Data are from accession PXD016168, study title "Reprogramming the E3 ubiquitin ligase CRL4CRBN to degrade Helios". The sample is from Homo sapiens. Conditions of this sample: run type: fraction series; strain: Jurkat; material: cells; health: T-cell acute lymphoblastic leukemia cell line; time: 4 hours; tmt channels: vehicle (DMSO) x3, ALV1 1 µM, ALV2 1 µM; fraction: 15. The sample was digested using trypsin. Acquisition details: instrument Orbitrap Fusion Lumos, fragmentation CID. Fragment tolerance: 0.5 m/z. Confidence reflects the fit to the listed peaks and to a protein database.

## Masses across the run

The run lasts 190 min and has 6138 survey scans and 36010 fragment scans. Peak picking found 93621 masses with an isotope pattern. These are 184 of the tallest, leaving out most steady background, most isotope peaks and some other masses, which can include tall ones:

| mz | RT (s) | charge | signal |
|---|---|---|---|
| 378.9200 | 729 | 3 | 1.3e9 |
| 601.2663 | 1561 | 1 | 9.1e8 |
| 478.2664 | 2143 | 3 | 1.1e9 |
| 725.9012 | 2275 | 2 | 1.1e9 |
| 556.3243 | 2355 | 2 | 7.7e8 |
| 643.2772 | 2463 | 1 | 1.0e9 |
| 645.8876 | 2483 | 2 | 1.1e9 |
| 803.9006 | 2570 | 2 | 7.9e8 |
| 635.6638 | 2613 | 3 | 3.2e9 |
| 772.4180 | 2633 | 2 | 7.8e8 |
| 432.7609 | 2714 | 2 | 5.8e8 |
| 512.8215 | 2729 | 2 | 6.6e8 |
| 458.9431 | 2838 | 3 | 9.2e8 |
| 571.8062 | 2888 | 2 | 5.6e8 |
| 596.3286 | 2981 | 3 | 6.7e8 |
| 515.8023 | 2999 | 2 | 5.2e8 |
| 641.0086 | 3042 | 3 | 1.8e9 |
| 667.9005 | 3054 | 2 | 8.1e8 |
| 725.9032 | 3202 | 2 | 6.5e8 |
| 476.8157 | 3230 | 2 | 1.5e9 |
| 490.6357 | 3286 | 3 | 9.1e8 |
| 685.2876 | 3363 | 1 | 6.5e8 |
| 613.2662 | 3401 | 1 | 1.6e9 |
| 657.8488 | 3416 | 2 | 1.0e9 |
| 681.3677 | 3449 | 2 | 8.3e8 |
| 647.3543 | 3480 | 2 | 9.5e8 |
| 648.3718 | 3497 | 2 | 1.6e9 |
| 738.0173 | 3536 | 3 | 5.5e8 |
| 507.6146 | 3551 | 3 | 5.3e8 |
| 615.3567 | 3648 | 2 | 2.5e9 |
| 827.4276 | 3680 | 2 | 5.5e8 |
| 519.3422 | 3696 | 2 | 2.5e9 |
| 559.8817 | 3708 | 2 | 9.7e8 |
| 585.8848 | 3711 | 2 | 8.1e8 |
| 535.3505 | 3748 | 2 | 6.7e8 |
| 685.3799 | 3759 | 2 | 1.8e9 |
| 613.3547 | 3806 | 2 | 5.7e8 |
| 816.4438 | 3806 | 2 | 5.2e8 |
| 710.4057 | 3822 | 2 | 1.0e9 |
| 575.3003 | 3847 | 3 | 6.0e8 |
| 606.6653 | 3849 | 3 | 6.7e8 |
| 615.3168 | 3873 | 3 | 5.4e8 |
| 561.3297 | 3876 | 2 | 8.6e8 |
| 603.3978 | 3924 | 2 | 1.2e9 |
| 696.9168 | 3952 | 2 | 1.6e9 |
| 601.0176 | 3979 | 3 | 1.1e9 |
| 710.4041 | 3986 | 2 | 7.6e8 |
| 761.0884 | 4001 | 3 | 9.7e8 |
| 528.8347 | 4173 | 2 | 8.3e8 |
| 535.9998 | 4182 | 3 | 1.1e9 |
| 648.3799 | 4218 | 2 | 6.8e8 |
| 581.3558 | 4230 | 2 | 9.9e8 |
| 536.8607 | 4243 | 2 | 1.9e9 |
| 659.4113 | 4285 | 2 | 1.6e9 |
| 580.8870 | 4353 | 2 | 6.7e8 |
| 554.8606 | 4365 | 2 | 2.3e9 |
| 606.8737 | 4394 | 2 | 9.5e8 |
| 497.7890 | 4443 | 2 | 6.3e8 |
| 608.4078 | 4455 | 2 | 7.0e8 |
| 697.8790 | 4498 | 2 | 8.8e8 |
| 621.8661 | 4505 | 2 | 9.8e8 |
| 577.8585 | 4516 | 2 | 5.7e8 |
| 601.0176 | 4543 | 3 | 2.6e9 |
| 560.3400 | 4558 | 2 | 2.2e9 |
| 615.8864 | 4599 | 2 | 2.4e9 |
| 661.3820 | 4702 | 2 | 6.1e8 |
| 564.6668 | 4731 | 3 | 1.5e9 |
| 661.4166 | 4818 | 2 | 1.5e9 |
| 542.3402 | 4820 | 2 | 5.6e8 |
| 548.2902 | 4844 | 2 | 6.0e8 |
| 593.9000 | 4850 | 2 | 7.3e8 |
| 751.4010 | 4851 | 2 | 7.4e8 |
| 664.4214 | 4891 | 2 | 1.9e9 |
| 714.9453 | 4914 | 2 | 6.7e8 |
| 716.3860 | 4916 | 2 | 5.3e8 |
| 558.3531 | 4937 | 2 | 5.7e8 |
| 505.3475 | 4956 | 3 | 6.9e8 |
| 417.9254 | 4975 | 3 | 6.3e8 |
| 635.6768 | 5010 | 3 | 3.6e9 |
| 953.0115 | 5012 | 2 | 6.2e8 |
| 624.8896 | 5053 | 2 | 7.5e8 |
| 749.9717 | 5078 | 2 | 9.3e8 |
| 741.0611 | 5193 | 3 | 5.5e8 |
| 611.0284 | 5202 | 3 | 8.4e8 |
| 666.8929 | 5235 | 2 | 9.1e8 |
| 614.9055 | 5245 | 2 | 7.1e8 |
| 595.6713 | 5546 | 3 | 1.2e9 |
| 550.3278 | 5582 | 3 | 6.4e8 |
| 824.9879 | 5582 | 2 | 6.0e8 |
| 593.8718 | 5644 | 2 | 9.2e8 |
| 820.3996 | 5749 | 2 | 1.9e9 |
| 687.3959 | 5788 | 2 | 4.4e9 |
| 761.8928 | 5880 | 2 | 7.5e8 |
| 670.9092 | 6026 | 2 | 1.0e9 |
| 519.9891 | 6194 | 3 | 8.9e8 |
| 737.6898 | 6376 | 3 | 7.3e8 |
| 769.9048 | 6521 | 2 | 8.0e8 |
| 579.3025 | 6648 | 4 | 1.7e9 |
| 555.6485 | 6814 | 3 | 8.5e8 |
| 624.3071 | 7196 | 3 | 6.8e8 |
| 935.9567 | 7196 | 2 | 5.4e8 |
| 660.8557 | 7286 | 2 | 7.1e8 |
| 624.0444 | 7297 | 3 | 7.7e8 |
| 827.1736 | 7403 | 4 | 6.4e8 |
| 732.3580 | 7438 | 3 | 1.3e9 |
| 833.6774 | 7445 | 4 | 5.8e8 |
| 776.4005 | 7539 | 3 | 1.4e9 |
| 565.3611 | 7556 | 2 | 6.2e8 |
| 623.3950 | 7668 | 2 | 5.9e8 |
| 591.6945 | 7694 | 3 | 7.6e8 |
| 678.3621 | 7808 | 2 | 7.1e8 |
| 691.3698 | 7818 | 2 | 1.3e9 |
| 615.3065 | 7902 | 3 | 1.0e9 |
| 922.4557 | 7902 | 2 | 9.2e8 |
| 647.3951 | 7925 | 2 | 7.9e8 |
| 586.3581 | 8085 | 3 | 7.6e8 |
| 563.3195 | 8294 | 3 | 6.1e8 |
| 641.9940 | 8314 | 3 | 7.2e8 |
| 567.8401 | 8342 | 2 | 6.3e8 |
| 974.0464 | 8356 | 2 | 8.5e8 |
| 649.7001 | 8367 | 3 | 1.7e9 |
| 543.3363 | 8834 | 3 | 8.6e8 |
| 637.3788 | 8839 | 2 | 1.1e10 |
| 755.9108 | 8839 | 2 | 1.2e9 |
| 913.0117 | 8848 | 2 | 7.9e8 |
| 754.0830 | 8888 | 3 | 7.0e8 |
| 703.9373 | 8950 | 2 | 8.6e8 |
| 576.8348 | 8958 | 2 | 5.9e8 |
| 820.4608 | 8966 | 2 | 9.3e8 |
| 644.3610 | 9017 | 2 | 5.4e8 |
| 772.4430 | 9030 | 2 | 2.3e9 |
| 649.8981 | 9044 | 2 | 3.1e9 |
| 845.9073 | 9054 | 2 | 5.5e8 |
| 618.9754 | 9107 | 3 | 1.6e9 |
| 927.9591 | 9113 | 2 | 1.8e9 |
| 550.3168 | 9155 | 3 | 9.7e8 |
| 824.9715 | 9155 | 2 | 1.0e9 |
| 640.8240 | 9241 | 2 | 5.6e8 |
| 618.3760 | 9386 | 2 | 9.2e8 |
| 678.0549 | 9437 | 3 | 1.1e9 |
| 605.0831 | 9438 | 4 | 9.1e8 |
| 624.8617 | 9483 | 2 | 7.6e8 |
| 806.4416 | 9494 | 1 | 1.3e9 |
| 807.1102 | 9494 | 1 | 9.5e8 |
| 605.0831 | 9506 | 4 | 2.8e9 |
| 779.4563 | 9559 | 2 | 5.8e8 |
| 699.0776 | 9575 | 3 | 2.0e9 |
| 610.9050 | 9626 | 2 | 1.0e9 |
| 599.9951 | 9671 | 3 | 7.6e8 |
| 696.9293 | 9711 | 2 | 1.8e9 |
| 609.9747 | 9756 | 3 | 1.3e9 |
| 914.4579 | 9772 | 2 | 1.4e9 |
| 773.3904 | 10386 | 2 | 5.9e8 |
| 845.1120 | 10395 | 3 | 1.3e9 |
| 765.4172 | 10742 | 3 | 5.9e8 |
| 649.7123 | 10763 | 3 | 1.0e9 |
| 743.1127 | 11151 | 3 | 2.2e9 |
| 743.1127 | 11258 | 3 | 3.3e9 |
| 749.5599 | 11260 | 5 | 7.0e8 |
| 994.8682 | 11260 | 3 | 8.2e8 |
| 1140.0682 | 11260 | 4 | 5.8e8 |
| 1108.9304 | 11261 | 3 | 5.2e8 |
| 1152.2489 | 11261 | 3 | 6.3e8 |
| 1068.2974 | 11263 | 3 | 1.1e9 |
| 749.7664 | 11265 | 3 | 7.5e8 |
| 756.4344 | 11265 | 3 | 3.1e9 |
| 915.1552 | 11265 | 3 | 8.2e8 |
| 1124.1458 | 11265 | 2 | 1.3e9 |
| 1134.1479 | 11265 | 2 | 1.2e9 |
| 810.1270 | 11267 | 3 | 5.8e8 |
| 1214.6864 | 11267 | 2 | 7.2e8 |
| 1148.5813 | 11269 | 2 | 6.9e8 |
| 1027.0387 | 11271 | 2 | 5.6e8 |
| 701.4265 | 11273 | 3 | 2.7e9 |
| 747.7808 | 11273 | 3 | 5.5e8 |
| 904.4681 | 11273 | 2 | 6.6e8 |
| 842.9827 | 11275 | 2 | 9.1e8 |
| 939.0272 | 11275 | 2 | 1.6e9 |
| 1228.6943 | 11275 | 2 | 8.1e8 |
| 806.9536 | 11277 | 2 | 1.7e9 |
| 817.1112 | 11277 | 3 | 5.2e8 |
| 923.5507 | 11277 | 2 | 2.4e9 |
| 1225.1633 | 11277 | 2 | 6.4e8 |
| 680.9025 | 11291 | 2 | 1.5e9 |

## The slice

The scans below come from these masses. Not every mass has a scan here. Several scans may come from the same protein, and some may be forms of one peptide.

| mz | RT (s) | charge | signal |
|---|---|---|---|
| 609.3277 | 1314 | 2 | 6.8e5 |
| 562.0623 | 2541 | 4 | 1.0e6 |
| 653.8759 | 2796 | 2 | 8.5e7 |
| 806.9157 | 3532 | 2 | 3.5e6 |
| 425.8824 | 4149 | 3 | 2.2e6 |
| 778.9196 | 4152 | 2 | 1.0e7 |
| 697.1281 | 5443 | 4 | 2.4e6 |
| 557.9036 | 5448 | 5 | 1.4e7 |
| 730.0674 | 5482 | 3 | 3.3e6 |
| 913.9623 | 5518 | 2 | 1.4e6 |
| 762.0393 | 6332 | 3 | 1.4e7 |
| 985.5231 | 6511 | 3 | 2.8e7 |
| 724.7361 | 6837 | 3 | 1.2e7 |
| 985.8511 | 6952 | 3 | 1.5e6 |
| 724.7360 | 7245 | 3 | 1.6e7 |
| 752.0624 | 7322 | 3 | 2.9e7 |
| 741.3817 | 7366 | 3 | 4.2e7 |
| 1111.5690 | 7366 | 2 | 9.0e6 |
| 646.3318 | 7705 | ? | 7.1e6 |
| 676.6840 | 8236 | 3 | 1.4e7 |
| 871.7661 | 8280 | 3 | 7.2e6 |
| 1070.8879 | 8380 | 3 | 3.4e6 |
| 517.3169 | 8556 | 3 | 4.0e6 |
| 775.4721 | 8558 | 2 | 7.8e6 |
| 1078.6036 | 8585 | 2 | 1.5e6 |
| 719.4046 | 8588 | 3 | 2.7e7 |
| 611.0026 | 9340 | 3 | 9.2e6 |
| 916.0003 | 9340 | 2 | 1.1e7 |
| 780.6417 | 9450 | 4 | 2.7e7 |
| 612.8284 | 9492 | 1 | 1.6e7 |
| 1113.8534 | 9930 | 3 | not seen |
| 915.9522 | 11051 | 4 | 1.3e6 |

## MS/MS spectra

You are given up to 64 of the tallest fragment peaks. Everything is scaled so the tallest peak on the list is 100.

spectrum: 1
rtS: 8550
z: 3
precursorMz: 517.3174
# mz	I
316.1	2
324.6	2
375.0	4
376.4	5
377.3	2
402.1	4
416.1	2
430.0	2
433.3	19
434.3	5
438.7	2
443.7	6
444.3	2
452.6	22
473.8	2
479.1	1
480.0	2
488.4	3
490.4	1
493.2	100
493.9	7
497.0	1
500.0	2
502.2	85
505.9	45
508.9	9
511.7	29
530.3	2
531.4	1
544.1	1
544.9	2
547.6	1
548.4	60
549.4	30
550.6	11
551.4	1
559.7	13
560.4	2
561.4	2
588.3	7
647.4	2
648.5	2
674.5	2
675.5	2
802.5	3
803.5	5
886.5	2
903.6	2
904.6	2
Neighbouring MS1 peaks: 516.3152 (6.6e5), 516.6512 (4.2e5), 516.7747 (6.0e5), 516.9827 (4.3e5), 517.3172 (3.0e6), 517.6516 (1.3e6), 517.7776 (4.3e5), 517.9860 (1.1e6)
What each peak is:
- 375.0: y5^2
- 376.4: y1
- 377.3: y1 isotope
- 433.3: y2
- 434.3: y2 isotope
- 452.6: b6^2
- 493.2: b7-18^2
- 502.2: b7^2
- 511.7: prec-18^3
- 530.3: y3-18
- 548.4: y3
- 550.6: b8-18^2
- 559.7: b8^2
- 561.4: b3
- 647.4: y4
- 802.5: b5
- 903.6: b6
Peptide matches: {"[TMT6plex]-AFLLQTVDGK[TMT6plex]": "very strong, 99%"}
From: M-phase inducer phosphatase 2 (CDC25B, P30305)

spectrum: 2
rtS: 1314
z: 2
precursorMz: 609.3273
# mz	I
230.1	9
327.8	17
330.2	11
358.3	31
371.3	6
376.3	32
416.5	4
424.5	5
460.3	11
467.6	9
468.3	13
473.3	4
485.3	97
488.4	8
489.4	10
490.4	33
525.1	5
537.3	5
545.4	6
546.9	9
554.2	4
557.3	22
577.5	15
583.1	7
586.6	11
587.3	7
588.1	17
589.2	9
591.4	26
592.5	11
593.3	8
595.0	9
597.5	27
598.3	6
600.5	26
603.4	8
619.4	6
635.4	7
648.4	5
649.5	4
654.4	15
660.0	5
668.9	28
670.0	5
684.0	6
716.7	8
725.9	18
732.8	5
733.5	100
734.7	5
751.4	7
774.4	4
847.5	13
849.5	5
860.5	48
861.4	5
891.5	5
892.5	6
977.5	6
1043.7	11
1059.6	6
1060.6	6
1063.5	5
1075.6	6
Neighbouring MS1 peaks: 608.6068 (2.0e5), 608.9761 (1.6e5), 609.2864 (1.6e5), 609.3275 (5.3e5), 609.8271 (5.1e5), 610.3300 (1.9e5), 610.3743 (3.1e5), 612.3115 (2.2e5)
What each peak is:
- 330.2: a1
- 358.3: b1
- 371.3: y3
- 468.3: y4-17
- 485.3: y4
- 733.5: b4
- 847.5: b5
- 860.5: y7
- 861.4: y7 isotope
- 1043.7: b7
Peptide matches: {"[TMT6plex]-QPYDNPVR": "moderate, 80%", "none of these": "very weak, 20%"}
From: Transmembrane 9 superfamily member 4 (TM9SF4, Q92544), if the peptide is right

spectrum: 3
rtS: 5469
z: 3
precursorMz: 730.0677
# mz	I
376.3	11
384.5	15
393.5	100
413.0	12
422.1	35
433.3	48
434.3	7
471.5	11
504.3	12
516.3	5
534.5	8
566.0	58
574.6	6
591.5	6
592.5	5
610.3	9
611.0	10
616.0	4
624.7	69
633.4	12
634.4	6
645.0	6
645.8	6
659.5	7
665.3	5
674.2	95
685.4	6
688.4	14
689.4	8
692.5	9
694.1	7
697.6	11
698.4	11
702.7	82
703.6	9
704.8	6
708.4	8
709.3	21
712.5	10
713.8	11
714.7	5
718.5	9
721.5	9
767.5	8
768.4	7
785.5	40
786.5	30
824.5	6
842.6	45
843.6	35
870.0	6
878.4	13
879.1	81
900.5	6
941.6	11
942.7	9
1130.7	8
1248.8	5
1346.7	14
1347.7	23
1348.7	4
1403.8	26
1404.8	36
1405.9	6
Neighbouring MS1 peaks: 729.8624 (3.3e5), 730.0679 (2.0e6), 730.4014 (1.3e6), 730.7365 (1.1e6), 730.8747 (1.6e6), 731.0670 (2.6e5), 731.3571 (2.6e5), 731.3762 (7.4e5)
What each peak is:
- 376.3: y1
- 393.5: y6^2
- 422.1: y7^2
- 433.3: y2
- 434.3: y2 isotope
- 471.5: y8^2
- 534.5: y3
- 566.0: b9-18^2
- 591.5: y4
- 624.7: b10^2
- 633.4: b4
- 634.4: b4 isotope
- 645.0: y11^2
- 674.2: b11^2
- 688.4: y5
- 689.4: y5 isotope
- 692.5: y12-18^2
- 702.7: b12^2
- 712.5: b5-18
- 767.5: y6-18
- 785.5: y6
- 824.5: y7-18
- 842.6: y7
- 878.4: b16^2
- 900.5: b7
- 941.6: y8
- 1346.7: b11
- 1403.8: b12
Peptide matches: {"[TMT6plex]-AGM[Oxidation]QPGLTM[Oxidation]VVGPPGTGK[TMT6plex]": "very strong, 98%"}
From: RNA helicase aquarius (AQR, O60306)

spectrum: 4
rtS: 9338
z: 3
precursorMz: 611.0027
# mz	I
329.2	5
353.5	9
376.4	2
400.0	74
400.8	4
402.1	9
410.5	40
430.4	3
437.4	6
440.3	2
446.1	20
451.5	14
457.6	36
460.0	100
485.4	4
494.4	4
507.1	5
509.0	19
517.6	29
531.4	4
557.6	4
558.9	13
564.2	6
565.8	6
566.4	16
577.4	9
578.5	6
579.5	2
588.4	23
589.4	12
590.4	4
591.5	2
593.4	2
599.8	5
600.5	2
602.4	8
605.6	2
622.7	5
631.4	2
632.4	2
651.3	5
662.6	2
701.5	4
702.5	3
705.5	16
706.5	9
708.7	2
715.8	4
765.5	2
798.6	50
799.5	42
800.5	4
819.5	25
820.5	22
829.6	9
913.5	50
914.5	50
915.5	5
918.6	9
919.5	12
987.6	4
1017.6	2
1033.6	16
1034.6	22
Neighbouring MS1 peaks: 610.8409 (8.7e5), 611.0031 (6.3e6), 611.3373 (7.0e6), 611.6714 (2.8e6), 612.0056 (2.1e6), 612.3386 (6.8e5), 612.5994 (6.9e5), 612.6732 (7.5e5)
What each peak is:
- 353.5: b4^2
- 400.0: y7^2
- 410.5: b5^2
- 430.4: b2
- 457.6: y8^2
- 460.0: b6^2
- 507.1: y9^2
- 517.6: b7^2
- 531.4: y4
- 577.4: b3
- 588.4: y5
- 589.4: y5 isotope
- 705.5: b4
- 798.6: y7
- 819.5: b5
- 913.5: y8
- 918.6: b6
- 1033.6: b7
Peptide matches: {"[TMT6plex]-LSFQNVDPLGENIR": "very strong, 99%"}
From: Phosphatidylinositol 4-phosphate 3-kinase C2 domain-containing subunit beta (PIK3C2B, O00750)

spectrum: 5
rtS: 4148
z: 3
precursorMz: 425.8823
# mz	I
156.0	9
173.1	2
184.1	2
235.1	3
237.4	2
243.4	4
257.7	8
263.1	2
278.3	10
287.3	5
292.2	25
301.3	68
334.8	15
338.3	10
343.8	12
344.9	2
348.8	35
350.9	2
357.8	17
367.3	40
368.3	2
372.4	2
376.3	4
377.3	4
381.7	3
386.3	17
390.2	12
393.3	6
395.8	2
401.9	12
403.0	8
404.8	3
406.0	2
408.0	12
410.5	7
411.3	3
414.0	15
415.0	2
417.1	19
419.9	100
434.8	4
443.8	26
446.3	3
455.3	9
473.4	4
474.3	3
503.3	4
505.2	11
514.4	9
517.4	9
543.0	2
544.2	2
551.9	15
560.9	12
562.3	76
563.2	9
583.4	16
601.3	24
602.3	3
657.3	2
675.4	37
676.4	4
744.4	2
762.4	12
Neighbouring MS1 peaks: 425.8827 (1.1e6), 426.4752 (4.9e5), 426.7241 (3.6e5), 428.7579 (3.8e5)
What each peak is:
- 156.0: y1
- 184.1: b1^2
- 257.7: b2^2
- 301.3: b3^2
- 338.3: y6^2
- 348.8: b4-18^2
- 357.8: b4^2
- 367.3: b1
- 368.3: b1 isotope
- 377.3: b5-18^2
- 381.7: y7^2
- 386.3: b5^2
- 390.2: y3
- 419.9: prec-18^3
- 443.8: b6^2
- 455.3: y8^2
- 505.2: y4
- 514.4: b2
- 517.4: b7^2
- 544.2: y5-18
- 551.9: b8-18^2
- 560.9: b8^2
- 562.3: y5
- 563.2: y5 isotope
- 583.4: b3-18
- 601.3: b3
- 602.3: b3 isotope
- 675.4: y6
- 676.4: y6 isotope
- 744.4: y7-18
- 762.4: y7
Peptide matches: {"[TMT6plex]-HFSLGDFSH": "very strong, 99%"}
From: Capping protein, Arp2/3 and myosin-I linker protein 2 (CARMIL2, Q6F5E8)

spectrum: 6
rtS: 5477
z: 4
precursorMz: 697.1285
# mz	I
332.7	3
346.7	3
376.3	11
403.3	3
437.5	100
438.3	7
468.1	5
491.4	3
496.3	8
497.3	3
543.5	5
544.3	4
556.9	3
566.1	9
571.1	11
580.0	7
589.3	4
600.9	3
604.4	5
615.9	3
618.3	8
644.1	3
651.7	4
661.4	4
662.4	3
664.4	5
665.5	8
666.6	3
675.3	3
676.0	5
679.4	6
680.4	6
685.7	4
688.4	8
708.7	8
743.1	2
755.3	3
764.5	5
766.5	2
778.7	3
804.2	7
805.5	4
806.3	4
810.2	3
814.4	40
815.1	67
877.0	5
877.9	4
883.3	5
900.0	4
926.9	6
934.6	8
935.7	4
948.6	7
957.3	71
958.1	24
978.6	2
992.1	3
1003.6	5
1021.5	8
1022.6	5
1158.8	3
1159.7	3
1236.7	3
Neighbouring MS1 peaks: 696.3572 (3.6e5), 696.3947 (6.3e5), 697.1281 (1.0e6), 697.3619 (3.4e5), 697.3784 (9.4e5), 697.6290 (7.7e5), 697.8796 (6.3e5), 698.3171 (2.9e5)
What each peak is:
- 376.3: y1
- 437.5: y5^2
- 491.4: y2
- 496.3: b2
- 497.3: b2 isotope
- 571.1: b8-18^2
- 604.4: y3
- 618.3: y14^3
- 708.7: y10^2
- 743.1: b11^2
- 805.5: b5
- 814.4: y12^2
- 934.6: b6
- 935.7: b6 isotope
- 957.3: b15^2
- 1003.6: b7-18
- 1021.5: b7
- 1022.6: b7 isotope
- 1158.8: b8
Peptide matches: {"[TMT6plex]-EHPVIESHPDNALEDLRLDK[TMT6plex]": "very strong, 99%"}
From: NEDD8-activating enzyme E1 regulatory subunit (NAE1, Q13564)

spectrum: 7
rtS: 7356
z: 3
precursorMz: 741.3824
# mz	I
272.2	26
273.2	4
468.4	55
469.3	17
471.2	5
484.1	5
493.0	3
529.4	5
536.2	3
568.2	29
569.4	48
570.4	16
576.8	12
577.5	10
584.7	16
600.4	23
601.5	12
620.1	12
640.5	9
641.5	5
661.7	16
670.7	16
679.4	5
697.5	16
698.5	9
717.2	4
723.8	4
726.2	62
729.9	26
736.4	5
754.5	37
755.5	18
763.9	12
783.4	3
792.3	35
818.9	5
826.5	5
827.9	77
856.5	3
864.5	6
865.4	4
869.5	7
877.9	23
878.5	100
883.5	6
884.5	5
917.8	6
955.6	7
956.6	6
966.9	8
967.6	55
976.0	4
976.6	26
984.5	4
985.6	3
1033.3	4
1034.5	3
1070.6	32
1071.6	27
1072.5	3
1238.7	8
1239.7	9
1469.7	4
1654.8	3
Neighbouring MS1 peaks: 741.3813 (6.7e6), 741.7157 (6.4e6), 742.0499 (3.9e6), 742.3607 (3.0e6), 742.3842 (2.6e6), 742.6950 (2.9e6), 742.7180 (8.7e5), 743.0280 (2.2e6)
What each peak is:
- 272.2: y2
- 468.4: y4
- 469.3: y4 isotope
- 493.0: y10^2
- 529.4: b2
- 569.4: y5
- 570.4: y5 isotope
- 576.8: y12^2
- 600.4: b3
- 601.5: b3 isotope
- 620.1: b9^2
- 640.5: y6
- 641.5: y6 isotope
- 661.7: b10-18^2
- 670.7: b10^2
- 697.5: y7 or b4
- 726.2: b11-18^2
- 736.4: y8-18
- 754.5: y8
- 755.5: y8 isotope
- 792.3: b13^2
- 826.5: b5
- 827.9: b14^2
- 877.9: b15^2
- 883.5: y9
- 955.6: b6
- 976.0: b17^2
- 984.5: y10
- 985.6: y10 isotope
- 1070.6: b7
- 1071.6: b7 isotope
- 1238.7: b9
Peptide matches: {"[TMT6plex]-LWAPEEDPATEGGATPVPR": "very strong, 99%"}
From: Capping protein, Arp2/3 and myosin-I linker protein 2 (CARMIL2, Q6F5E8)

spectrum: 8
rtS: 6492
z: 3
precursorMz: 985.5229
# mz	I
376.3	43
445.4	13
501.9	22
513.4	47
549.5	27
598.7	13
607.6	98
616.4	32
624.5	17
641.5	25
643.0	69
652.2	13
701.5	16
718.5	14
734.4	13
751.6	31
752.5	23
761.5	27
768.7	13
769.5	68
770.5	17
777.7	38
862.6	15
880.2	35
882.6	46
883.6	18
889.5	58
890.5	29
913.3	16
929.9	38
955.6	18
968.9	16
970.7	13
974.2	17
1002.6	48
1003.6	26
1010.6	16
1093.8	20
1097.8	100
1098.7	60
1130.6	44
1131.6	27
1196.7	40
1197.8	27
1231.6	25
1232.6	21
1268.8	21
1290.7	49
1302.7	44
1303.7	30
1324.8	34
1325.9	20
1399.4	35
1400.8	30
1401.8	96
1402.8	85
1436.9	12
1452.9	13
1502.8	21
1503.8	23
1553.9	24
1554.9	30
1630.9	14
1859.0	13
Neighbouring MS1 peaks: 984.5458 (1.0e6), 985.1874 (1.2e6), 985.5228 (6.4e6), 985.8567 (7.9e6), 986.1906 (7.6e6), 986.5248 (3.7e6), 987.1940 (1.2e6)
What each peak is:
- 376.3: y1
- 445.4: b5^2
- 501.9: b6^2
- 513.4: y2
- 549.5: y7^2
- 624.5: y3-17
- 641.5: y3
- 701.5: b10^2
- 751.6: b11^2 or y4-18
- 761.5: b4
- 768.7: y11-18^2
- 769.5: y4
- 770.5: y4 isotope
- 777.7: y11^2
- 862.6: y13^2
- 880.2: b13^2
- 882.6: y5
- 883.6: y5 isotope
- 889.5: b5
- 890.5: b5 isotope
- 913.3: y14^2
- 929.9: b14^2
- 1002.6: b6
- 1003.6: b6 isotope
- 1010.6: y6
- 1093.8: b17^2
- 1097.8: y7 or y17^2
- 1130.6: b7
- 1131.6: b7 isotope
- 1196.7: y8
- 1197.8: y8 isotope
- 1231.6: b8
- 1232.6: b8 isotope
- 1302.7: b9
- 1303.7: b9 isotope
- 1324.8: y9
- 1325.9: y9 isotope
- 1401.8: b10
- 1402.8: b10 isotope
- 1452.9: y10
- 1502.8: b11
- 1503.8: b11 isotope
- 1553.9: y11
- 1630.9: b12
Peptide matches: {"[TMT6plex]-C[Carbamidomethyl]QNEQLQTAVTQQVSQIQQHK[TMT6plex]": "very strong, 99%"}
From: General vesicular transport factor p115 (USO1, O60763)

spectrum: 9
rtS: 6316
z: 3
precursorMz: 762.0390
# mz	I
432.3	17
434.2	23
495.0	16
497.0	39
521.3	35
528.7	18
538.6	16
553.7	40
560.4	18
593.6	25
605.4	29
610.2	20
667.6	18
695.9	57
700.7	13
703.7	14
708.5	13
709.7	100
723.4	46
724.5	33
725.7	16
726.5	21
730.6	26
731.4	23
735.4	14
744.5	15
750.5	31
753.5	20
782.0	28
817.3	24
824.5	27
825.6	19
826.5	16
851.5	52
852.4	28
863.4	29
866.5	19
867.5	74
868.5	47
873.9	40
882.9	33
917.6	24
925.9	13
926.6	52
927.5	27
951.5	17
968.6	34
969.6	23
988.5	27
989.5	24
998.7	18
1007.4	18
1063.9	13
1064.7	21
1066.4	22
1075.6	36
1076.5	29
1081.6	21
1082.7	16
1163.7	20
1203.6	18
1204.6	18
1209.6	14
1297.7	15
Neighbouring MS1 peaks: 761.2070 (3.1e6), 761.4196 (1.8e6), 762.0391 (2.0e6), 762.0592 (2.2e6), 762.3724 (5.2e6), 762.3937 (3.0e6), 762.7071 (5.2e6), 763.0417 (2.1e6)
What each peak is:
- 432.3: y3
- 495.0: y7^2
- 538.6: y8^2
- 560.4: y4
- 605.4: b3 or b8^2
- 708.5: b10-18^2
- 709.7: y11^2
- 723.4: y5
- 851.5: y6
- 852.4: y6 isotope
- 867.5: b5
- 868.5: b5 isotope
- 968.6: b6
- 969.6: b6 isotope
- 988.5: y7
- 1075.6: y8
- 1076.5: y8 isotope
- 1081.6: b7
- 1082.7: b7 isotope
- 1203.6: y9
- 1204.6: y9 isotope
- 1209.6: b8
Peptide matches: {"[TMT6plex]-EFVFDTIQSHQYQC[Carbamidomethyl]PR": "very strong, 99%"}
From: TNF receptor-associated factor 4 (TRAF4, Q9BUZ4)

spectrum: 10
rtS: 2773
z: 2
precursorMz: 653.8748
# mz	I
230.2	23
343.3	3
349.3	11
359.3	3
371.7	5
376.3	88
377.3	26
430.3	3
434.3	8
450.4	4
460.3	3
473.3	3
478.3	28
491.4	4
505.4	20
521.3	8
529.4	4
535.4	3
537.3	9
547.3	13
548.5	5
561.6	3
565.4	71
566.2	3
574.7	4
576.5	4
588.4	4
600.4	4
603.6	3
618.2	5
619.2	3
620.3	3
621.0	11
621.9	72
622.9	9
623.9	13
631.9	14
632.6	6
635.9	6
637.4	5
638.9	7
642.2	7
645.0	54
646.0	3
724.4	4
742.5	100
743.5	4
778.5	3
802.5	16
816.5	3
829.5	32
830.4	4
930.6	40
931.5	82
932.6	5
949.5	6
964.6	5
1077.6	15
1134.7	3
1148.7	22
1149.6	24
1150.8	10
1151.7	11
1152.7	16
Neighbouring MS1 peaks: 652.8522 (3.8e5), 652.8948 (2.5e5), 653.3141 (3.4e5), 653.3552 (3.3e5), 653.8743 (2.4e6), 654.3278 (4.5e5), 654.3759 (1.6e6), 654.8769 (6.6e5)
What each peak is:
- 349.3: a1
- 359.3: y1-17
- 371.7: y5^2
- 376.3: y1
- 377.3: b1
- 450.4: a2
- 460.3: b2-18
- 473.3: y2-18
- 478.3: b2
- 491.4: y2
- 537.3: a3
- 547.3: b3-18
- 565.4: b3
- 566.2: b3 isotope
- 645.0: prec-18^2
- 724.4: y5-18
- 742.5: y5
- 743.5: y5 isotope
- 816.5: b6
- 829.5: y6
- 830.4: y6 isotope
- 930.6: y7
- 931.5: b7
- 932.6: b7 isotope
Peptide matches: {"[TMT6plex]-FTSPPGDK[TMT6plex]": "very strong, 99%"}
From: Phosphatidylinositol 4-phosphate 3-kinase C2 domain-containing subunit beta (PIK3C2B, O00750)

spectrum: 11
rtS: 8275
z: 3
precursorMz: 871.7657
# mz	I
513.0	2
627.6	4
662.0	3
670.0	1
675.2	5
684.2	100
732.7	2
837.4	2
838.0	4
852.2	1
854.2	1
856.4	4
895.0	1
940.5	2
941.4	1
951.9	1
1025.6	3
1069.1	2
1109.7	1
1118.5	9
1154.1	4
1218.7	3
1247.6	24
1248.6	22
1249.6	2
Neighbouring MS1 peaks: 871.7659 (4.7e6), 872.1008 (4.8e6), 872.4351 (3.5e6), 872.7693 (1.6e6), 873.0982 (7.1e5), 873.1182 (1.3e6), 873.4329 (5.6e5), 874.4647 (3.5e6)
What each peak is:
- 627.6: b9^2
- 684.2: b10^2
- 1118.5: b18^2
- 1154.1: b19^2
- 1247.6: y11
- 1248.6: y11 isotope
Peptide matches: {"[TMT6plex]-ERPEAPDQTLPPLNNFSVAEC[Carbamidomethyl]": "strong, 90%"}
From: RAC-beta serine/threonine-protein kinase (AKT2, P31751)

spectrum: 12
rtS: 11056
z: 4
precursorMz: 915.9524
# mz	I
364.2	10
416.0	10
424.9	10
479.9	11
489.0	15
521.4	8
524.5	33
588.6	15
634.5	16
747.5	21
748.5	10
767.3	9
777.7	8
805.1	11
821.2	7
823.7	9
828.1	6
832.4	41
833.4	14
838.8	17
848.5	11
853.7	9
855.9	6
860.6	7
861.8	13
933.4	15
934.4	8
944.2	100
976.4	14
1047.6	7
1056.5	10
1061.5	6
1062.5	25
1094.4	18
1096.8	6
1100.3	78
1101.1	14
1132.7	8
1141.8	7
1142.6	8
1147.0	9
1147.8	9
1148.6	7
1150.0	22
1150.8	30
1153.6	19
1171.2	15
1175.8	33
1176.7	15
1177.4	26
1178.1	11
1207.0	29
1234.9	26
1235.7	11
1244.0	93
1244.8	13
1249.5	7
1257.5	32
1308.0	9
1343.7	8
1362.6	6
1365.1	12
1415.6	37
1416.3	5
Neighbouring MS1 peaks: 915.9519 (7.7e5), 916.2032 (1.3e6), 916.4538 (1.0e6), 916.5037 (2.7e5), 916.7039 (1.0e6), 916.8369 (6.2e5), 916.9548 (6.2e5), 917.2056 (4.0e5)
What each peak is:
- 364.2: y3
- 489.0: b6^2
- 521.4: b2
- 524.5: b7^2
- 588.6: b8^2
- 634.5: b3
- 747.5: b4
- 748.5: b4 isotope
- 832.4: y7
- 833.4: y7 isotope
- 848.5: b5
- 933.4: y8
- 934.4: y8 isotope
- 1047.6: b7
- 1061.5: y9
- 1100.3: b17^2
- 1175.8: b8
- 1176.7: b8 isotope
- 1207.0: b19^2
- 1244.0: y22^2
- 1249.5: y11
- 1257.5: b20^2
- 1308.0: y23^2
- 1362.6: y12
- 1365.1: b22^2
- 1415.6: b23^2
Peptide matches: {"[TMT6plex]-QYLLTQAQPGPWEYHSAVLTSQTPEEIC[Carbamidomethyl]AN": "very strong, 99%"}
From: GTPase Era, mitochondrial (ERAL1, O75616)

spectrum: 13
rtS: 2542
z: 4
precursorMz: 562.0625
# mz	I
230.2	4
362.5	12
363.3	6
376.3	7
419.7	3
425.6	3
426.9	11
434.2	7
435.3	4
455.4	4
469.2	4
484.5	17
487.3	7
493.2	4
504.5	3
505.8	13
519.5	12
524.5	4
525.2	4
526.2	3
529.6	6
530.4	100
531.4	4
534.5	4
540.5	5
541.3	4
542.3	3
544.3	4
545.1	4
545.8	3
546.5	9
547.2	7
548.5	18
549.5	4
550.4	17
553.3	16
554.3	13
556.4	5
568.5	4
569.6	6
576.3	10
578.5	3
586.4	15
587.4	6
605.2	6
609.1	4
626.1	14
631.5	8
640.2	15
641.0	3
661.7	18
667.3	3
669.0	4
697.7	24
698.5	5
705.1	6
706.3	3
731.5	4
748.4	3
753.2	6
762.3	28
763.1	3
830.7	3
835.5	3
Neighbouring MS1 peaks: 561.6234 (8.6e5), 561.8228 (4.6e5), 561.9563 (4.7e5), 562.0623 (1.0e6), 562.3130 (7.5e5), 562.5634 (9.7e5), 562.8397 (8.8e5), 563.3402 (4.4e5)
What each peak is:
- 362.5: b5^2
- 426.9: b6^2 or y11^3
- 484.5: b7^2
- 487.3: b3
- 519.5: y9^2
- 548.5: b8^2
- 576.3: y10^2
- 586.4: b4
- 587.4: b4 isotope
- 640.2: y11^2
- 697.7: y12^2
- 762.3: y13^2
Peptide matches: {"[TMT6plex]-AVSVHEDQLQAPAERPLR": "very strong, 99%"}
From: Capping protein, Arp2/3 and myosin-I linker protein 2 (CARMIL2, Q6F5E8)

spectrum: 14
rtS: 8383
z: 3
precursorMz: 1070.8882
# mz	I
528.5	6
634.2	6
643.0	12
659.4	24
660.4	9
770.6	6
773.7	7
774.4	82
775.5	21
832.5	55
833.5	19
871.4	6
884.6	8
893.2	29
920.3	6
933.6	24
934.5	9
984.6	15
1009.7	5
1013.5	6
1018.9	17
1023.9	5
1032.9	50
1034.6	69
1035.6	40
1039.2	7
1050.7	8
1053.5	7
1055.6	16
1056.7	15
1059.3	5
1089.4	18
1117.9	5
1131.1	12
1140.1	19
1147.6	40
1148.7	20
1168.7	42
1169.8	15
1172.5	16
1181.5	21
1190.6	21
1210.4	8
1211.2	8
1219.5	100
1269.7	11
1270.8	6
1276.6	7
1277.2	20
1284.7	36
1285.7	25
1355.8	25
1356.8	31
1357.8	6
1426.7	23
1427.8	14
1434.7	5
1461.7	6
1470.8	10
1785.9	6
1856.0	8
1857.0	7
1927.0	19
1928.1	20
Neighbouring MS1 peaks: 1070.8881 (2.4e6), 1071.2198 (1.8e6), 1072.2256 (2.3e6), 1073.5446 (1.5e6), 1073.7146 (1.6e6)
What each peak is:
- 528.5: b8^2
- 643.0: y12^2
- 659.4: b4
- 660.4: b4 isotope
- 770.6: y15^2
- 774.4: b5
- 775.5: b5 isotope
- 832.5: y8
- 833.5: y8 isotope
- 871.4: b6
- 893.2: b15^2
- 933.6: y9
- 934.5: y9 isotope
- 984.6: b7
- 1032.9: b18^2
- 1034.6: y10
- 1035.6: y10 isotope
- 1055.6: b8
- 1089.4: b19^2
- 1147.6: y11
- 1148.7: y11 isotope
- 1168.7: b9
- 1169.8: b9 isotope
- 1190.6: b21^2
- 1219.5: y24^2
- 1269.7: b10
- 1270.8: b10 isotope
- 1276.6: y25^2
- 1284.7: y12
- 1285.7: y12 isotope
- 1355.8: y13
- 1356.8: b11
- 1357.8: b11 isotope
- 1426.7: y14
- 1427.8: y14 isotope
- 1856.0: b16
- 1857.0: b16 isotope
- 1927.0: b17
- 1928.1: b17 isotope
Peptide matches: {"[TMT6plex]-NLSDDPLALTSNSNLAAHITTPTSSSTPR": "very strong, 99%"}
From: Zinc finger protein ZXDC (ZXDC, Q2QGD7)

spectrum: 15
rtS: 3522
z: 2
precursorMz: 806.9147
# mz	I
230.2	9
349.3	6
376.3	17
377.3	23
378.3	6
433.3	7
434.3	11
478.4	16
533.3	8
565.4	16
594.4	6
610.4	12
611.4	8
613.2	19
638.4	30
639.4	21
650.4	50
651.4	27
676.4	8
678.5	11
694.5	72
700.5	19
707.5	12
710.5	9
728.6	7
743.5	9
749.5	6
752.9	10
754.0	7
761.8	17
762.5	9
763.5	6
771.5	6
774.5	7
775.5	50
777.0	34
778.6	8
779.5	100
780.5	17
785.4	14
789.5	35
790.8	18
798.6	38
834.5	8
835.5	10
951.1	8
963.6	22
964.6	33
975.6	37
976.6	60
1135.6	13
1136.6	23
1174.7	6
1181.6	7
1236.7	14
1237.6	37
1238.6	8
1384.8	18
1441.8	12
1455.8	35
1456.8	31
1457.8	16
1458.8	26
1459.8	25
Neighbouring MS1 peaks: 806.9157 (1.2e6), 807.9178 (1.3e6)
What each peak is:
- 349.3: a1
- 376.3: y1
- 377.3: b1
- 378.3: b1 isotope
- 433.3: y2
- 478.4: b2
- 610.4: a3
- 638.4: b3
- 650.4: y4
- 651.4: y4 isotope
- 707.5: a4
- 779.5: y5
- 780.5: y5 isotope
- 834.5: b5
- 963.6: b6
- 975.6: y7
- 1135.6: y8
- 1236.7: y9
- 1237.6: b9
- 1238.6: b9 isotope
Peptide matches: {"[TMT6plex]-FTC[Carbamidomethyl]PVEGC[Carbamidomethyl]GK[TMT6plex]": "very strong, 99%"}
From: Zinc finger protein ZXDC (ZXDC, Q2QGD7)

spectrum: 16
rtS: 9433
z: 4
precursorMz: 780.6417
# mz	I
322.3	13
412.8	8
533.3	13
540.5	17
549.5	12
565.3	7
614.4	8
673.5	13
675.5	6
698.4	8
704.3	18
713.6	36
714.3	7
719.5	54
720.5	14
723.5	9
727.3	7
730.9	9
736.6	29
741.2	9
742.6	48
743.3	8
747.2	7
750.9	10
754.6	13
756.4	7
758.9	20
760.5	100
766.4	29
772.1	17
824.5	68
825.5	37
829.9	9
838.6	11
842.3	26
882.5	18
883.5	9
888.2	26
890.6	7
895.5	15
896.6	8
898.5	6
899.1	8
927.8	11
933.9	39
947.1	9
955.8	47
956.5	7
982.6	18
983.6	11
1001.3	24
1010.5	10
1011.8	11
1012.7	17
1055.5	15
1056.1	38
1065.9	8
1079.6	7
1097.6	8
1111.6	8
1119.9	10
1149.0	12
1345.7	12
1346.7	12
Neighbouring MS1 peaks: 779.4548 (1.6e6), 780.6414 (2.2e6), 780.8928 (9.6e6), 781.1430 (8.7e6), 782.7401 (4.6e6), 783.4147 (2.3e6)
What each peak is:
- 322.3: y2
- 412.8: y6^2
- 533.3: b3
- 549.5: b7^2
- 614.4: y4
- 673.5: y11^2
- 704.3: y18^3
- 713.6: b16^3
- 719.5: b4
- 720.5: b4 isotope
- 727.3: y5
- 742.6: b17^3
- 766.4: b18^3
- 824.5: y6
- 825.5: y6 isotope
- 838.6: b12^2
- 842.3: y14^2
- 882.5: b5
- 883.5: b5 isotope
- 888.2: b13^2
- 895.5: y7
- 896.6: y7 isotope
- 898.5: y15^2
- 933.9: b22^3
- 955.8: y16^2
- 982.6: y8
- 983.6: y8 isotope
- 1001.3: b15^2
- 1010.5: b6
- 1055.5: y18^2
- 1079.6: b7-18
- 1097.6: b7
- 1119.9: y19^2
- 1149.0: b18^2
- 1345.7: y11
- 1346.7: y11 isotope
Peptide matches: {"[TMT6plex]-SSEWYQSLNLTHVPEHSAPIYEFR": "very strong, 99%"}
From: Glucose-induced degradation protein 4 homolog (GID4, Q8IVV7)

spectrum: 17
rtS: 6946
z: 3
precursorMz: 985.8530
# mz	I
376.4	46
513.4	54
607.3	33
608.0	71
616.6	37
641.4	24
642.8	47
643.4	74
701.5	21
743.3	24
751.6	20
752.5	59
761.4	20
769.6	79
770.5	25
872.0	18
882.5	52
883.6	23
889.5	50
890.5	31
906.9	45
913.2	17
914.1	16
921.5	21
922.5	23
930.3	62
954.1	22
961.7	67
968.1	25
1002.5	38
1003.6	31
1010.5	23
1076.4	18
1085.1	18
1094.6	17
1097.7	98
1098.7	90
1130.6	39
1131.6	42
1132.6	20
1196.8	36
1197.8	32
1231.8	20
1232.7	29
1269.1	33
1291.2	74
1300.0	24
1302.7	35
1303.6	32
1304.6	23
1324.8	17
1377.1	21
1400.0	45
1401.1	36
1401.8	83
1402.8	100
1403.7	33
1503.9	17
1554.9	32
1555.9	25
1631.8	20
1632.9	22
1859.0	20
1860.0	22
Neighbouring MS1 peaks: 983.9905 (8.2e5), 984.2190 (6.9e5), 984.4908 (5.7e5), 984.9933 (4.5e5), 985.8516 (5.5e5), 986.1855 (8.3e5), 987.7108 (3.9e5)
What each peak is:
- 376.4: y1
- 513.4: y2
- 641.4: y3
- 701.5: b10^2
- 761.4: b4
- 769.6: y4
- 770.5: y4 isotope
- 882.5: y5
- 883.6: y5 isotope
- 889.5: b5
- 890.5: b5 isotope
- 930.3: b14^2
- 1002.5: b6
- 1003.6: b6 isotope
- 1010.5: y6
- 1085.1: b17-18^2
- 1097.7: y7
- 1130.6: b7
- 1196.8: y8
- 1197.8: y8 isotope
- 1231.8: b8
- 1302.7: b9
- 1303.6: b9 isotope
- 1324.8: y9
- 1401.8: b10
- 1554.9: y11
- 1555.9: y11 isotope
- 1631.8: b12
- 1632.9: b12 isotope
- 1859.0: b14
- 1860.0: b14 isotope
Peptide matches: {"[TMT6plex]-C[Carbamidomethyl]QNEQLQTAVTQ[Deamidated]QVSQIQQHK[TMT6plex]": "weak, 45%", "[TMT6plex]-C[Carbamidomethyl]QNEQLQ[Deamidated]TAVTQQVSQIQQHK[TMT6plex]": "very weak, 25%", "[TMT6plex]-C[Carbamidomethyl]QNEQ[Deamidated]LQTAVTQQVSQIQQHK[TMT6plex]": "very weak, 10%", "none of these": "very weak, 20%"}
Same sequence; the site is what is uncertain.
From: General vesicular transport factor p115 (USO1, O60763), if the peptide is right

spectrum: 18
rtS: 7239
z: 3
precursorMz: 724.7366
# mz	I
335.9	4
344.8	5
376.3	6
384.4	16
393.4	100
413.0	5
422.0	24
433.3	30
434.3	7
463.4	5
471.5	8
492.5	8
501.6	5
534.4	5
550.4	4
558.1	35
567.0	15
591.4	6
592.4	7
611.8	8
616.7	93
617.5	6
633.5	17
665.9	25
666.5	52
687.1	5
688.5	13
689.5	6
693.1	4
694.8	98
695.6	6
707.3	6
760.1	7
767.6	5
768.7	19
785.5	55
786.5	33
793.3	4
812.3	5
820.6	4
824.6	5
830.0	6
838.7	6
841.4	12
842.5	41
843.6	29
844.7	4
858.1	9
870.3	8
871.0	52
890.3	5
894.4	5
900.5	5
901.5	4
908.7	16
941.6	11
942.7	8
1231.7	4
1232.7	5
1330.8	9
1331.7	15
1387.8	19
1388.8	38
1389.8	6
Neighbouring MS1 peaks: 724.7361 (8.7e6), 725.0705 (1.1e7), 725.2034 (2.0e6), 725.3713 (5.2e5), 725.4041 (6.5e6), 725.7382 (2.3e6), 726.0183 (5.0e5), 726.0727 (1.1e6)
Relative to scan 3, this peptide measures about 15.99 Da lighter. Recurring here: scan 3's y4, y5, y6, y6^2, y7, y7^2, y8 and y8^2. Shifted by that mass, divided by the ion's charge: that scan's b10^2 to 616.7, b11 to 1330.8, b11^2 to 665.9, b12 to 1387.8, b12^2 to 694.8.
What each peak is:
- 344.8: y5^2
- 376.3: y1
- 393.4: y6^2
- 422.0: y7^2
- 433.3: y2
- 434.3: y2 isotope
- 471.5: y8^2
- 534.4: y3
- 558.1: b9-18^2
- 567.0: b9^2
- 591.4: y4
- 616.7: b10^2
- 633.5: b4
- 665.9: b11^2
- 688.5: y5
- 689.5: y5 isotope
- 694.8: b12^2
- 767.6: y6-18
- 785.5: y6
- 786.5: y6 isotope
- 824.6: y7-18
- 842.5: y7
- 870.3: b16^2
- 900.5: b7
- 901.5: b7 isotope
- 941.6: y8
- 1231.7: b10
- 1330.8: b11
- 1387.8: b12
Peptide matches: {"[TMT6plex]-AGM[Oxidation]QPGLTMVVGPPGTGK[TMT6plex]": "strong, 95%"}
From: RNA helicase aquarius (AQR, O60306)

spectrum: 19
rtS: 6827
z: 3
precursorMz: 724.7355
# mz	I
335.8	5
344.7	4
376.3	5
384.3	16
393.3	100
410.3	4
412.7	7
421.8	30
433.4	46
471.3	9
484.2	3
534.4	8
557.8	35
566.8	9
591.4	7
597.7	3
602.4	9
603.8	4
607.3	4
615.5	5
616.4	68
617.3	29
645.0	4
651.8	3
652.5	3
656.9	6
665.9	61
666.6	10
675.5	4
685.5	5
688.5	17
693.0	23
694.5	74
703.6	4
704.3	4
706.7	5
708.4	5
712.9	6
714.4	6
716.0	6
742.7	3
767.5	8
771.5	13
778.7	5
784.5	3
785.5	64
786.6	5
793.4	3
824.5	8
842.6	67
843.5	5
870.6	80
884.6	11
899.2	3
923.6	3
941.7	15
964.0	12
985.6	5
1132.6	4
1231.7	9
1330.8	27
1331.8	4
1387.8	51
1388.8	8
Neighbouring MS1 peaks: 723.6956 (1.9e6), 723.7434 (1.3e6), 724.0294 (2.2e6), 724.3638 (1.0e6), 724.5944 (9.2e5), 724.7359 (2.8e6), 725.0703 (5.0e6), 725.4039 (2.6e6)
The same precursor as scan 18, but 7 min earlier. A modification may sit on another residue here, which would move the fragments between the two sites. The peaks in common include scan 18's y3, y4, y5, y6, y6^2, y7, y7^2 and y8.
What each peak is:
- 376.3: y1
- 393.3: y6^2
- 421.8: y7^2
- 433.4: y2
- 471.3: b3-18 or y8^2
- 534.4: y3
- 557.8: b9-18^2
- 566.8: b9^2
- 591.4: y4
- 616.4: b10^2
- 645.0: y11^2
- 656.9: b11-18^2
- 665.9: b11^2
- 685.5: b12-18^2
- 688.5: y5
- 694.5: b12^2
- 714.4: b5
- 767.5: y6-18
- 771.5: b6
- 778.7: y14^2
- 785.5: y6
- 786.6: y6 isotope
- 824.5: y7-18
- 842.6: y7
- 843.5: y7 isotope
- 870.6: b16^2
- 884.6: b7
- 923.6: y8-18
- 941.7: y8
- 985.6: b8
- 1132.6: b9
- 1231.7: b10
- 1330.8: b11
- 1331.8: b11 isotope
- 1387.8: b12
- 1388.8: b12 isotope
Peptide matches: {"[TMT6plex]-AGMQPGLTM[Oxidation]VVGPPGTGK[TMT6plex]": "very strong, 99%"}
From: RNA helicase aquarius (AQR, O60306)

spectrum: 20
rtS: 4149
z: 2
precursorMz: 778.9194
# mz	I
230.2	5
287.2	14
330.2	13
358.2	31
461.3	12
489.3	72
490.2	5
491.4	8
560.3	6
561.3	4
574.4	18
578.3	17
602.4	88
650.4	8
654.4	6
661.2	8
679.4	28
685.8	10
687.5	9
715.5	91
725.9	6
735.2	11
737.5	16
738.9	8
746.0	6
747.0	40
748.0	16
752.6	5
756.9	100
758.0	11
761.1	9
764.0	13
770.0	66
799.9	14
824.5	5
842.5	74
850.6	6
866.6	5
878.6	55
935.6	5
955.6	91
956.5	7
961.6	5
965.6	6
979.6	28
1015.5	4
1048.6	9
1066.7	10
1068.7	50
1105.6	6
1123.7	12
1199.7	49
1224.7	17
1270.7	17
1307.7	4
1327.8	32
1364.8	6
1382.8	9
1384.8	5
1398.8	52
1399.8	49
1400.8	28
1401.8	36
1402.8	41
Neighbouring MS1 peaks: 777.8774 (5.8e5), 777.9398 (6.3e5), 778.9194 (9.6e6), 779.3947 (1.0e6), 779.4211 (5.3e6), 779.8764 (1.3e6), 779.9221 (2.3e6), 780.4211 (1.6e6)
What each peak is:
- 287.2: b1
- 330.2: a2
- 358.2: b2
- 461.3: a3
- 489.3: b3
- 490.2: b3 isotope
- 491.4: y5
- 560.3: y6-18
- 574.4: a4
- 578.3: y6
- 602.4: b4
- 679.4: y7
- 687.5: a5
- 715.5: b5
- 770.0: prec-18^2
- 824.5: y8-18
- 842.5: y8
- 850.6: a6
- 878.6: b6
- 955.6: y9
- 956.5: y9 isotope
- 961.6: b7-18
- 979.6: b7
- 1048.6: b8-18
- 1066.7: b8
- 1068.7: y10
- 1105.6: b9-18
- 1123.7: b9
- 1199.7: y11
- 1224.7: b10
- 1270.7: y12
- 1307.7: b11-18
- 1364.8: b12-18
- 1382.8: b12
Peptide matches: {"[TMT6plex]-GAMIIYTSGTTGR": "very strong, 99%"}
From: Malonate--CoA ligase ACSF3, mitochondrial (ACSF3, Q4G176)

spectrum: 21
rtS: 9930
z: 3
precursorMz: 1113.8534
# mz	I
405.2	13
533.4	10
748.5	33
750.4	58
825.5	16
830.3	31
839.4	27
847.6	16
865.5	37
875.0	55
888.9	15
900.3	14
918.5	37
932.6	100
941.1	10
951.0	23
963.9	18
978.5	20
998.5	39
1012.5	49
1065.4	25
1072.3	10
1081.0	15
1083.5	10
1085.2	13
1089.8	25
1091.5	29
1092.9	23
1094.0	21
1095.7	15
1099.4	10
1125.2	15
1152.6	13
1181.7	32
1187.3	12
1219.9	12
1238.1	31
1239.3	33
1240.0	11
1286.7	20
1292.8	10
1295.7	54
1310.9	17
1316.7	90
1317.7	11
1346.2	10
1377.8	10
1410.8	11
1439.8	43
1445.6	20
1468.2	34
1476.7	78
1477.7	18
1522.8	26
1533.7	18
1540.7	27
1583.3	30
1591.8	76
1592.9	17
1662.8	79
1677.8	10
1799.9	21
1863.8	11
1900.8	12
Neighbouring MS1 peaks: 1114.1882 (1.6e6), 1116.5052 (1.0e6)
What each peak is:
- 405.2: y3
- 533.4: b7^2
- 748.5: b4
- 750.4: y6
- 839.4: b13^2
- 847.6: b5
- 865.5: y7
- 875.0: b14^2
- 900.3: y15^2
- 918.5: b6
- 932.6: b15^2
- 951.0: y16^2
- 978.5: y8
- 1012.5: b16^2
- 1065.4: b7
- 1091.5: y9
- 1125.2: b18^2
- 1152.6: b8
- 1181.7: b19^2
- 1238.1: b20^2
- 1286.7: b21-18^2
- 1295.7: b21^2
- 1316.7: y11
- 1317.7: y11 isotope
- 1346.2: b22^2
- 1410.8: b23^2
- 1439.8: b11
- 1468.2: b24^2
- 1476.7: y12
- 1477.7: y12 isotope
- 1522.8: b12-18
- 1533.7: b25^2
- 1540.7: b12
- 1583.3: b26^2
- 1591.8: y13
- 1592.9: y13 isotope
- 1662.8: y14
- 1677.8: b13
- 1799.9: y15
- 1863.8: b15
- 1900.8: y16
Peptide matches: {"[TMT6plex]-QNFEVAFSSAETHADC[Carbamidomethyl]PQLLDTEDMVR": "very strong, 99%"}
From: Isoform B2 of Smoothelin (SMTN, P53814-5) (or a close relative)

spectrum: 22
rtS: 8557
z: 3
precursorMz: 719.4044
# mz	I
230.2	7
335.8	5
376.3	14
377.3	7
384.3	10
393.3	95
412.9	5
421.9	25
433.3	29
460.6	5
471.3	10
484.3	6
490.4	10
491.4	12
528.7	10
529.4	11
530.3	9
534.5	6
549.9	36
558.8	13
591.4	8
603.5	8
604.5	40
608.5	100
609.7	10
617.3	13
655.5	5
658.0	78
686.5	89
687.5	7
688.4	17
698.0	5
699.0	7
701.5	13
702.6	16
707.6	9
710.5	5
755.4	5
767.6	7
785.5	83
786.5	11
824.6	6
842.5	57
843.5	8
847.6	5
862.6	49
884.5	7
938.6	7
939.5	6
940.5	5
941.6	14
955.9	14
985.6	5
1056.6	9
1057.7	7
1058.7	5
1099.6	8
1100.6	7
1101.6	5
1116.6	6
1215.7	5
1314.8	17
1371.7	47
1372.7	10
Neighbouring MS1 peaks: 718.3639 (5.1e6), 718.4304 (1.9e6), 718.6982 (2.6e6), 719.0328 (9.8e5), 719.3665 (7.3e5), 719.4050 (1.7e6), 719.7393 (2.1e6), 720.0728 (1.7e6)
Against scan 19, the neutral mass is about 15.99 Da lighter. Shared peaks include scan 19's y3, y4, y5, y6, y6^2, y7, y7^2 and y8. Shifted by that mass, divided by the ion's charge: that scan's b9 to 1116.6, b9^2 to 558.8, b10 to 1215.7, b10^2 to 608.5, b11 to 1314.8.
What each peak is:
- 376.3: y1
- 393.3: y6^2
- 421.9: y7^2
- 433.3: y2
- 471.3: b3-18 or y8^2
- 534.5: y3
- 549.9: b9-18^2
- 558.8: b9^2
- 591.4: y4
- 608.5: b10^2
- 617.3: b4
- 658.0: b11^2
- 686.5: b12^2
- 688.4: y5
- 767.6: y6-18
- 785.5: y6
- 786.5: y6 isotope
- 824.6: y7-18
- 842.5: y7
- 843.5: y7 isotope
- 862.6: b16^2
- 884.5: b7
- 941.6: y8
- 985.6: b8
- 1099.6: b9-17
- 1100.6: b9-17 isotope
- 1116.6: b9
- 1215.7: b10
- 1314.8: b11
- 1371.7: b12
- 1372.7: b12 isotope
Peptide matches: {"[TMT6plex]-AGMQPGLTMVVGPPGTGK[TMT6plex]": "very strong, 99%"}
From: RNA helicase aquarius (AQR, O60306)

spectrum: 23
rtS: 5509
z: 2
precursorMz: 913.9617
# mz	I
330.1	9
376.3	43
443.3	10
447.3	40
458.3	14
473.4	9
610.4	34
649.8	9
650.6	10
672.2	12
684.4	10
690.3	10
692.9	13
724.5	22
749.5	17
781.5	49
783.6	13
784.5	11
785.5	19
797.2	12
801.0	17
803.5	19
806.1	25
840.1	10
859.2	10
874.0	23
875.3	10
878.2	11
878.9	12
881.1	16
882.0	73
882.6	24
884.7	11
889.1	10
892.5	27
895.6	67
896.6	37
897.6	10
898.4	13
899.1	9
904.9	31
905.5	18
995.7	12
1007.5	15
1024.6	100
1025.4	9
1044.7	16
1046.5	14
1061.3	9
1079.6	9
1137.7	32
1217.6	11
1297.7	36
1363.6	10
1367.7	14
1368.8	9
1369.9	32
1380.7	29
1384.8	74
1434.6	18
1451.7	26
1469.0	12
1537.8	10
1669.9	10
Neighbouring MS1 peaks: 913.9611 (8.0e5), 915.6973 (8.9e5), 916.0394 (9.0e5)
What each peak is:
- 330.1: b3
- 376.3: y1
- 443.3: b4
- 447.3: y2
- 610.4: y3
- 690.3: b6
- 692.9: y10^2
- 724.5: y4
- 749.5: y11^2
- 781.5: y5
- 785.5: b7-18
- 797.2: y12-18^2
- 803.5: b7
- 806.1: y12^2
- 895.6: y6
- 896.6: y6 isotope
- 904.9: prec-18^2
- 1007.5: y7-17
- 1024.6: y7
- 1046.5: b9
- 1137.7: y8
- 1217.6: b11
- 1297.7: y9
- 1363.6: b12-17
- 1367.7: y10-17
- 1368.8: y10-17 isotope
- 1380.7: b12
- 1384.8: y10
- 1451.7: b13
Peptide matches: {"SELISC[Carbamidomethyl]IENGNYAK[TMT6plex]": "very strong, 99%"}
From: Bromodomain-containing protein 1 (BRD1, O95696)

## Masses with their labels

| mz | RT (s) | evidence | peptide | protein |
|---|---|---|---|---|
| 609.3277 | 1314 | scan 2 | [TMT6plex]-QPYDNPVR (uncertain) | TM9SF4, if the peptide is right |
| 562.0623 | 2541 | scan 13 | [TMT6plex]-AVSVHEDQLQAPAERPLR | CARMIL2 |
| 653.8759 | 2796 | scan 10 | [TMT6plex]-FTSPPGDK[TMT6plex] | PIK3C2B |
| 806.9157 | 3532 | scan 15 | [TMT6plex]-FTC[Carbamidomethyl]PVEGC[Carbamidomethyl]GK[TMT6plex] | ZXDC |
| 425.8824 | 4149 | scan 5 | [TMT6plex]-HFSLGDFSH | CARMIL2 |
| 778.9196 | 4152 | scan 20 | [TMT6plex]-GAMIIYTSGTTGR | ACSF3 |
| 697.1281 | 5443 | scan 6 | [TMT6plex]-EHPVIESHPDNALEDLRLDK[TMT6plex] | NAE1 |
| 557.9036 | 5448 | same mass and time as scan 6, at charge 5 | [TMT6plex]-EHPVIESHPDNALEDLRLDK[TMT6plex] | NAE1 |
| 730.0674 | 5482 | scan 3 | [TMT6plex]-AGM[Oxidation]QPGLTM[Oxidation]VVGPPGTGK[TMT6plex] | AQR |
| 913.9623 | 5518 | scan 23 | SELISC[Carbamidomethyl]IENGNYAK[TMT6plex] | BRD1 |
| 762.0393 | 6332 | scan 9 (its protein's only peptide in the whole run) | [TMT6plex]-EFVFDTIQSHQYQC[Carbamidomethyl]PR | TRAF4 (rests on one peptide) |
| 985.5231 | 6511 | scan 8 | [TMT6plex]-C[Carbamidomethyl]QNEQLQTAVTQQVSQIQQHK[TMT6plex] | USO1 |
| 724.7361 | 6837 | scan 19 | [TMT6plex]-AGMQPGLTM[Oxidation]VVGPPGTGK[TMT6plex] | AQR |
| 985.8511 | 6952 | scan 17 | [TMT6plex]-C[Carbamidomethyl]QNEQLQTAVTQ[Deamidated]QVSQIQQHK[TMT6plex] (only a guess) | USO1, if the peptide is right |
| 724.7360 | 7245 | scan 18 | [TMT6plex]-AGM[Oxidation]QPGLTMVVGPPGTGK[TMT6plex] | AQR |
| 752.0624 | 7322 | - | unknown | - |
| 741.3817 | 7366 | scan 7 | [TMT6plex]-LWAPEEDPATEGGATPVPR | CARMIL2 |
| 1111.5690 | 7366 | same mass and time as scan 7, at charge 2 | [TMT6plex]-LWAPEEDPATEGGATPVPR | CARMIL2 |
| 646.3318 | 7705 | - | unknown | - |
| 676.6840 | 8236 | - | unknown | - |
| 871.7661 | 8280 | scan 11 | [TMT6plex]-ERPEAPDQTLPPLNNFSVAEC[Carbamidomethyl] | AKT2 |
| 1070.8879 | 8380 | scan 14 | [TMT6plex]-NLSDDPLALTSNSNLAAHITTPTSSSTPR | ZXDC |
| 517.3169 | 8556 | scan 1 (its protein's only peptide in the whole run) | [TMT6plex]-AFLLQTVDGK[TMT6plex] | CDC25B (rests on one peptide) |
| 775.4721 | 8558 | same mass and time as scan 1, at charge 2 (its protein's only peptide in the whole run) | [TMT6plex]-AFLLQTVDGK[TMT6plex] | CDC25B (rests on one peptide) |
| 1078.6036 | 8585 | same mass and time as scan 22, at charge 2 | [TMT6plex]-AGMQPGLTMVVGPPGTGK[TMT6plex] | AQR |
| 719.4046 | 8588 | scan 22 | [TMT6plex]-AGMQPGLTMVVGPPGTGK[TMT6plex] | AQR |
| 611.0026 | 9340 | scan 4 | [TMT6plex]-LSFQNVDPLGENIR | PIK3C2B |
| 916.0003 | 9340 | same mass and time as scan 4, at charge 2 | [TMT6plex]-LSFQNVDPLGENIR | PIK3C2B |
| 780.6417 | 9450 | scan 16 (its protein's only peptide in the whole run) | [TMT6plex]-SSEWYQSLNLTHVPEHSAPIYEFR | GID4 (rests on one peptide) |
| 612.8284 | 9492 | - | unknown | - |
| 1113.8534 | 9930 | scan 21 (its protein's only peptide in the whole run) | [TMT6plex]-QNFEVAFSSAETHADC[Carbamidomethyl]PQLLDTEDMVR | SMTN (or a close relative) (rests on one peptide) |
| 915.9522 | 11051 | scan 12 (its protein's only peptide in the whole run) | [TMT6plex]-QYLLTQAQPGPWEYHSAVLTSQTPEEIC[Carbamidomethyl]AN | ERAL1 (rests on one peptide) |

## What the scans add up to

- Scans 4 and 10: 2 peptides of Phosphatidylinositol 4-phosphate 3-kinase C2 domain-containing subunit beta (PIK3C2B, O00750). These scans cover residues 794-801 and 1066-1079 of its 1634 residues.
- Scans 5, 7 and 13: 3 peptides of Capping protein, Arp2/3 and myosin-I linker protein 2 (CARMIL2, Q6F5E8). These scans cover residues 192-200, 1074-1092 and 1360-1377 of its 1435 residues.
- Scans 14 and 15: 2 peptides of Zinc finger protein ZXDC (ZXDC, Q2QGD7). These scans cover residues 388-397 and 619-647 of its 858 residues.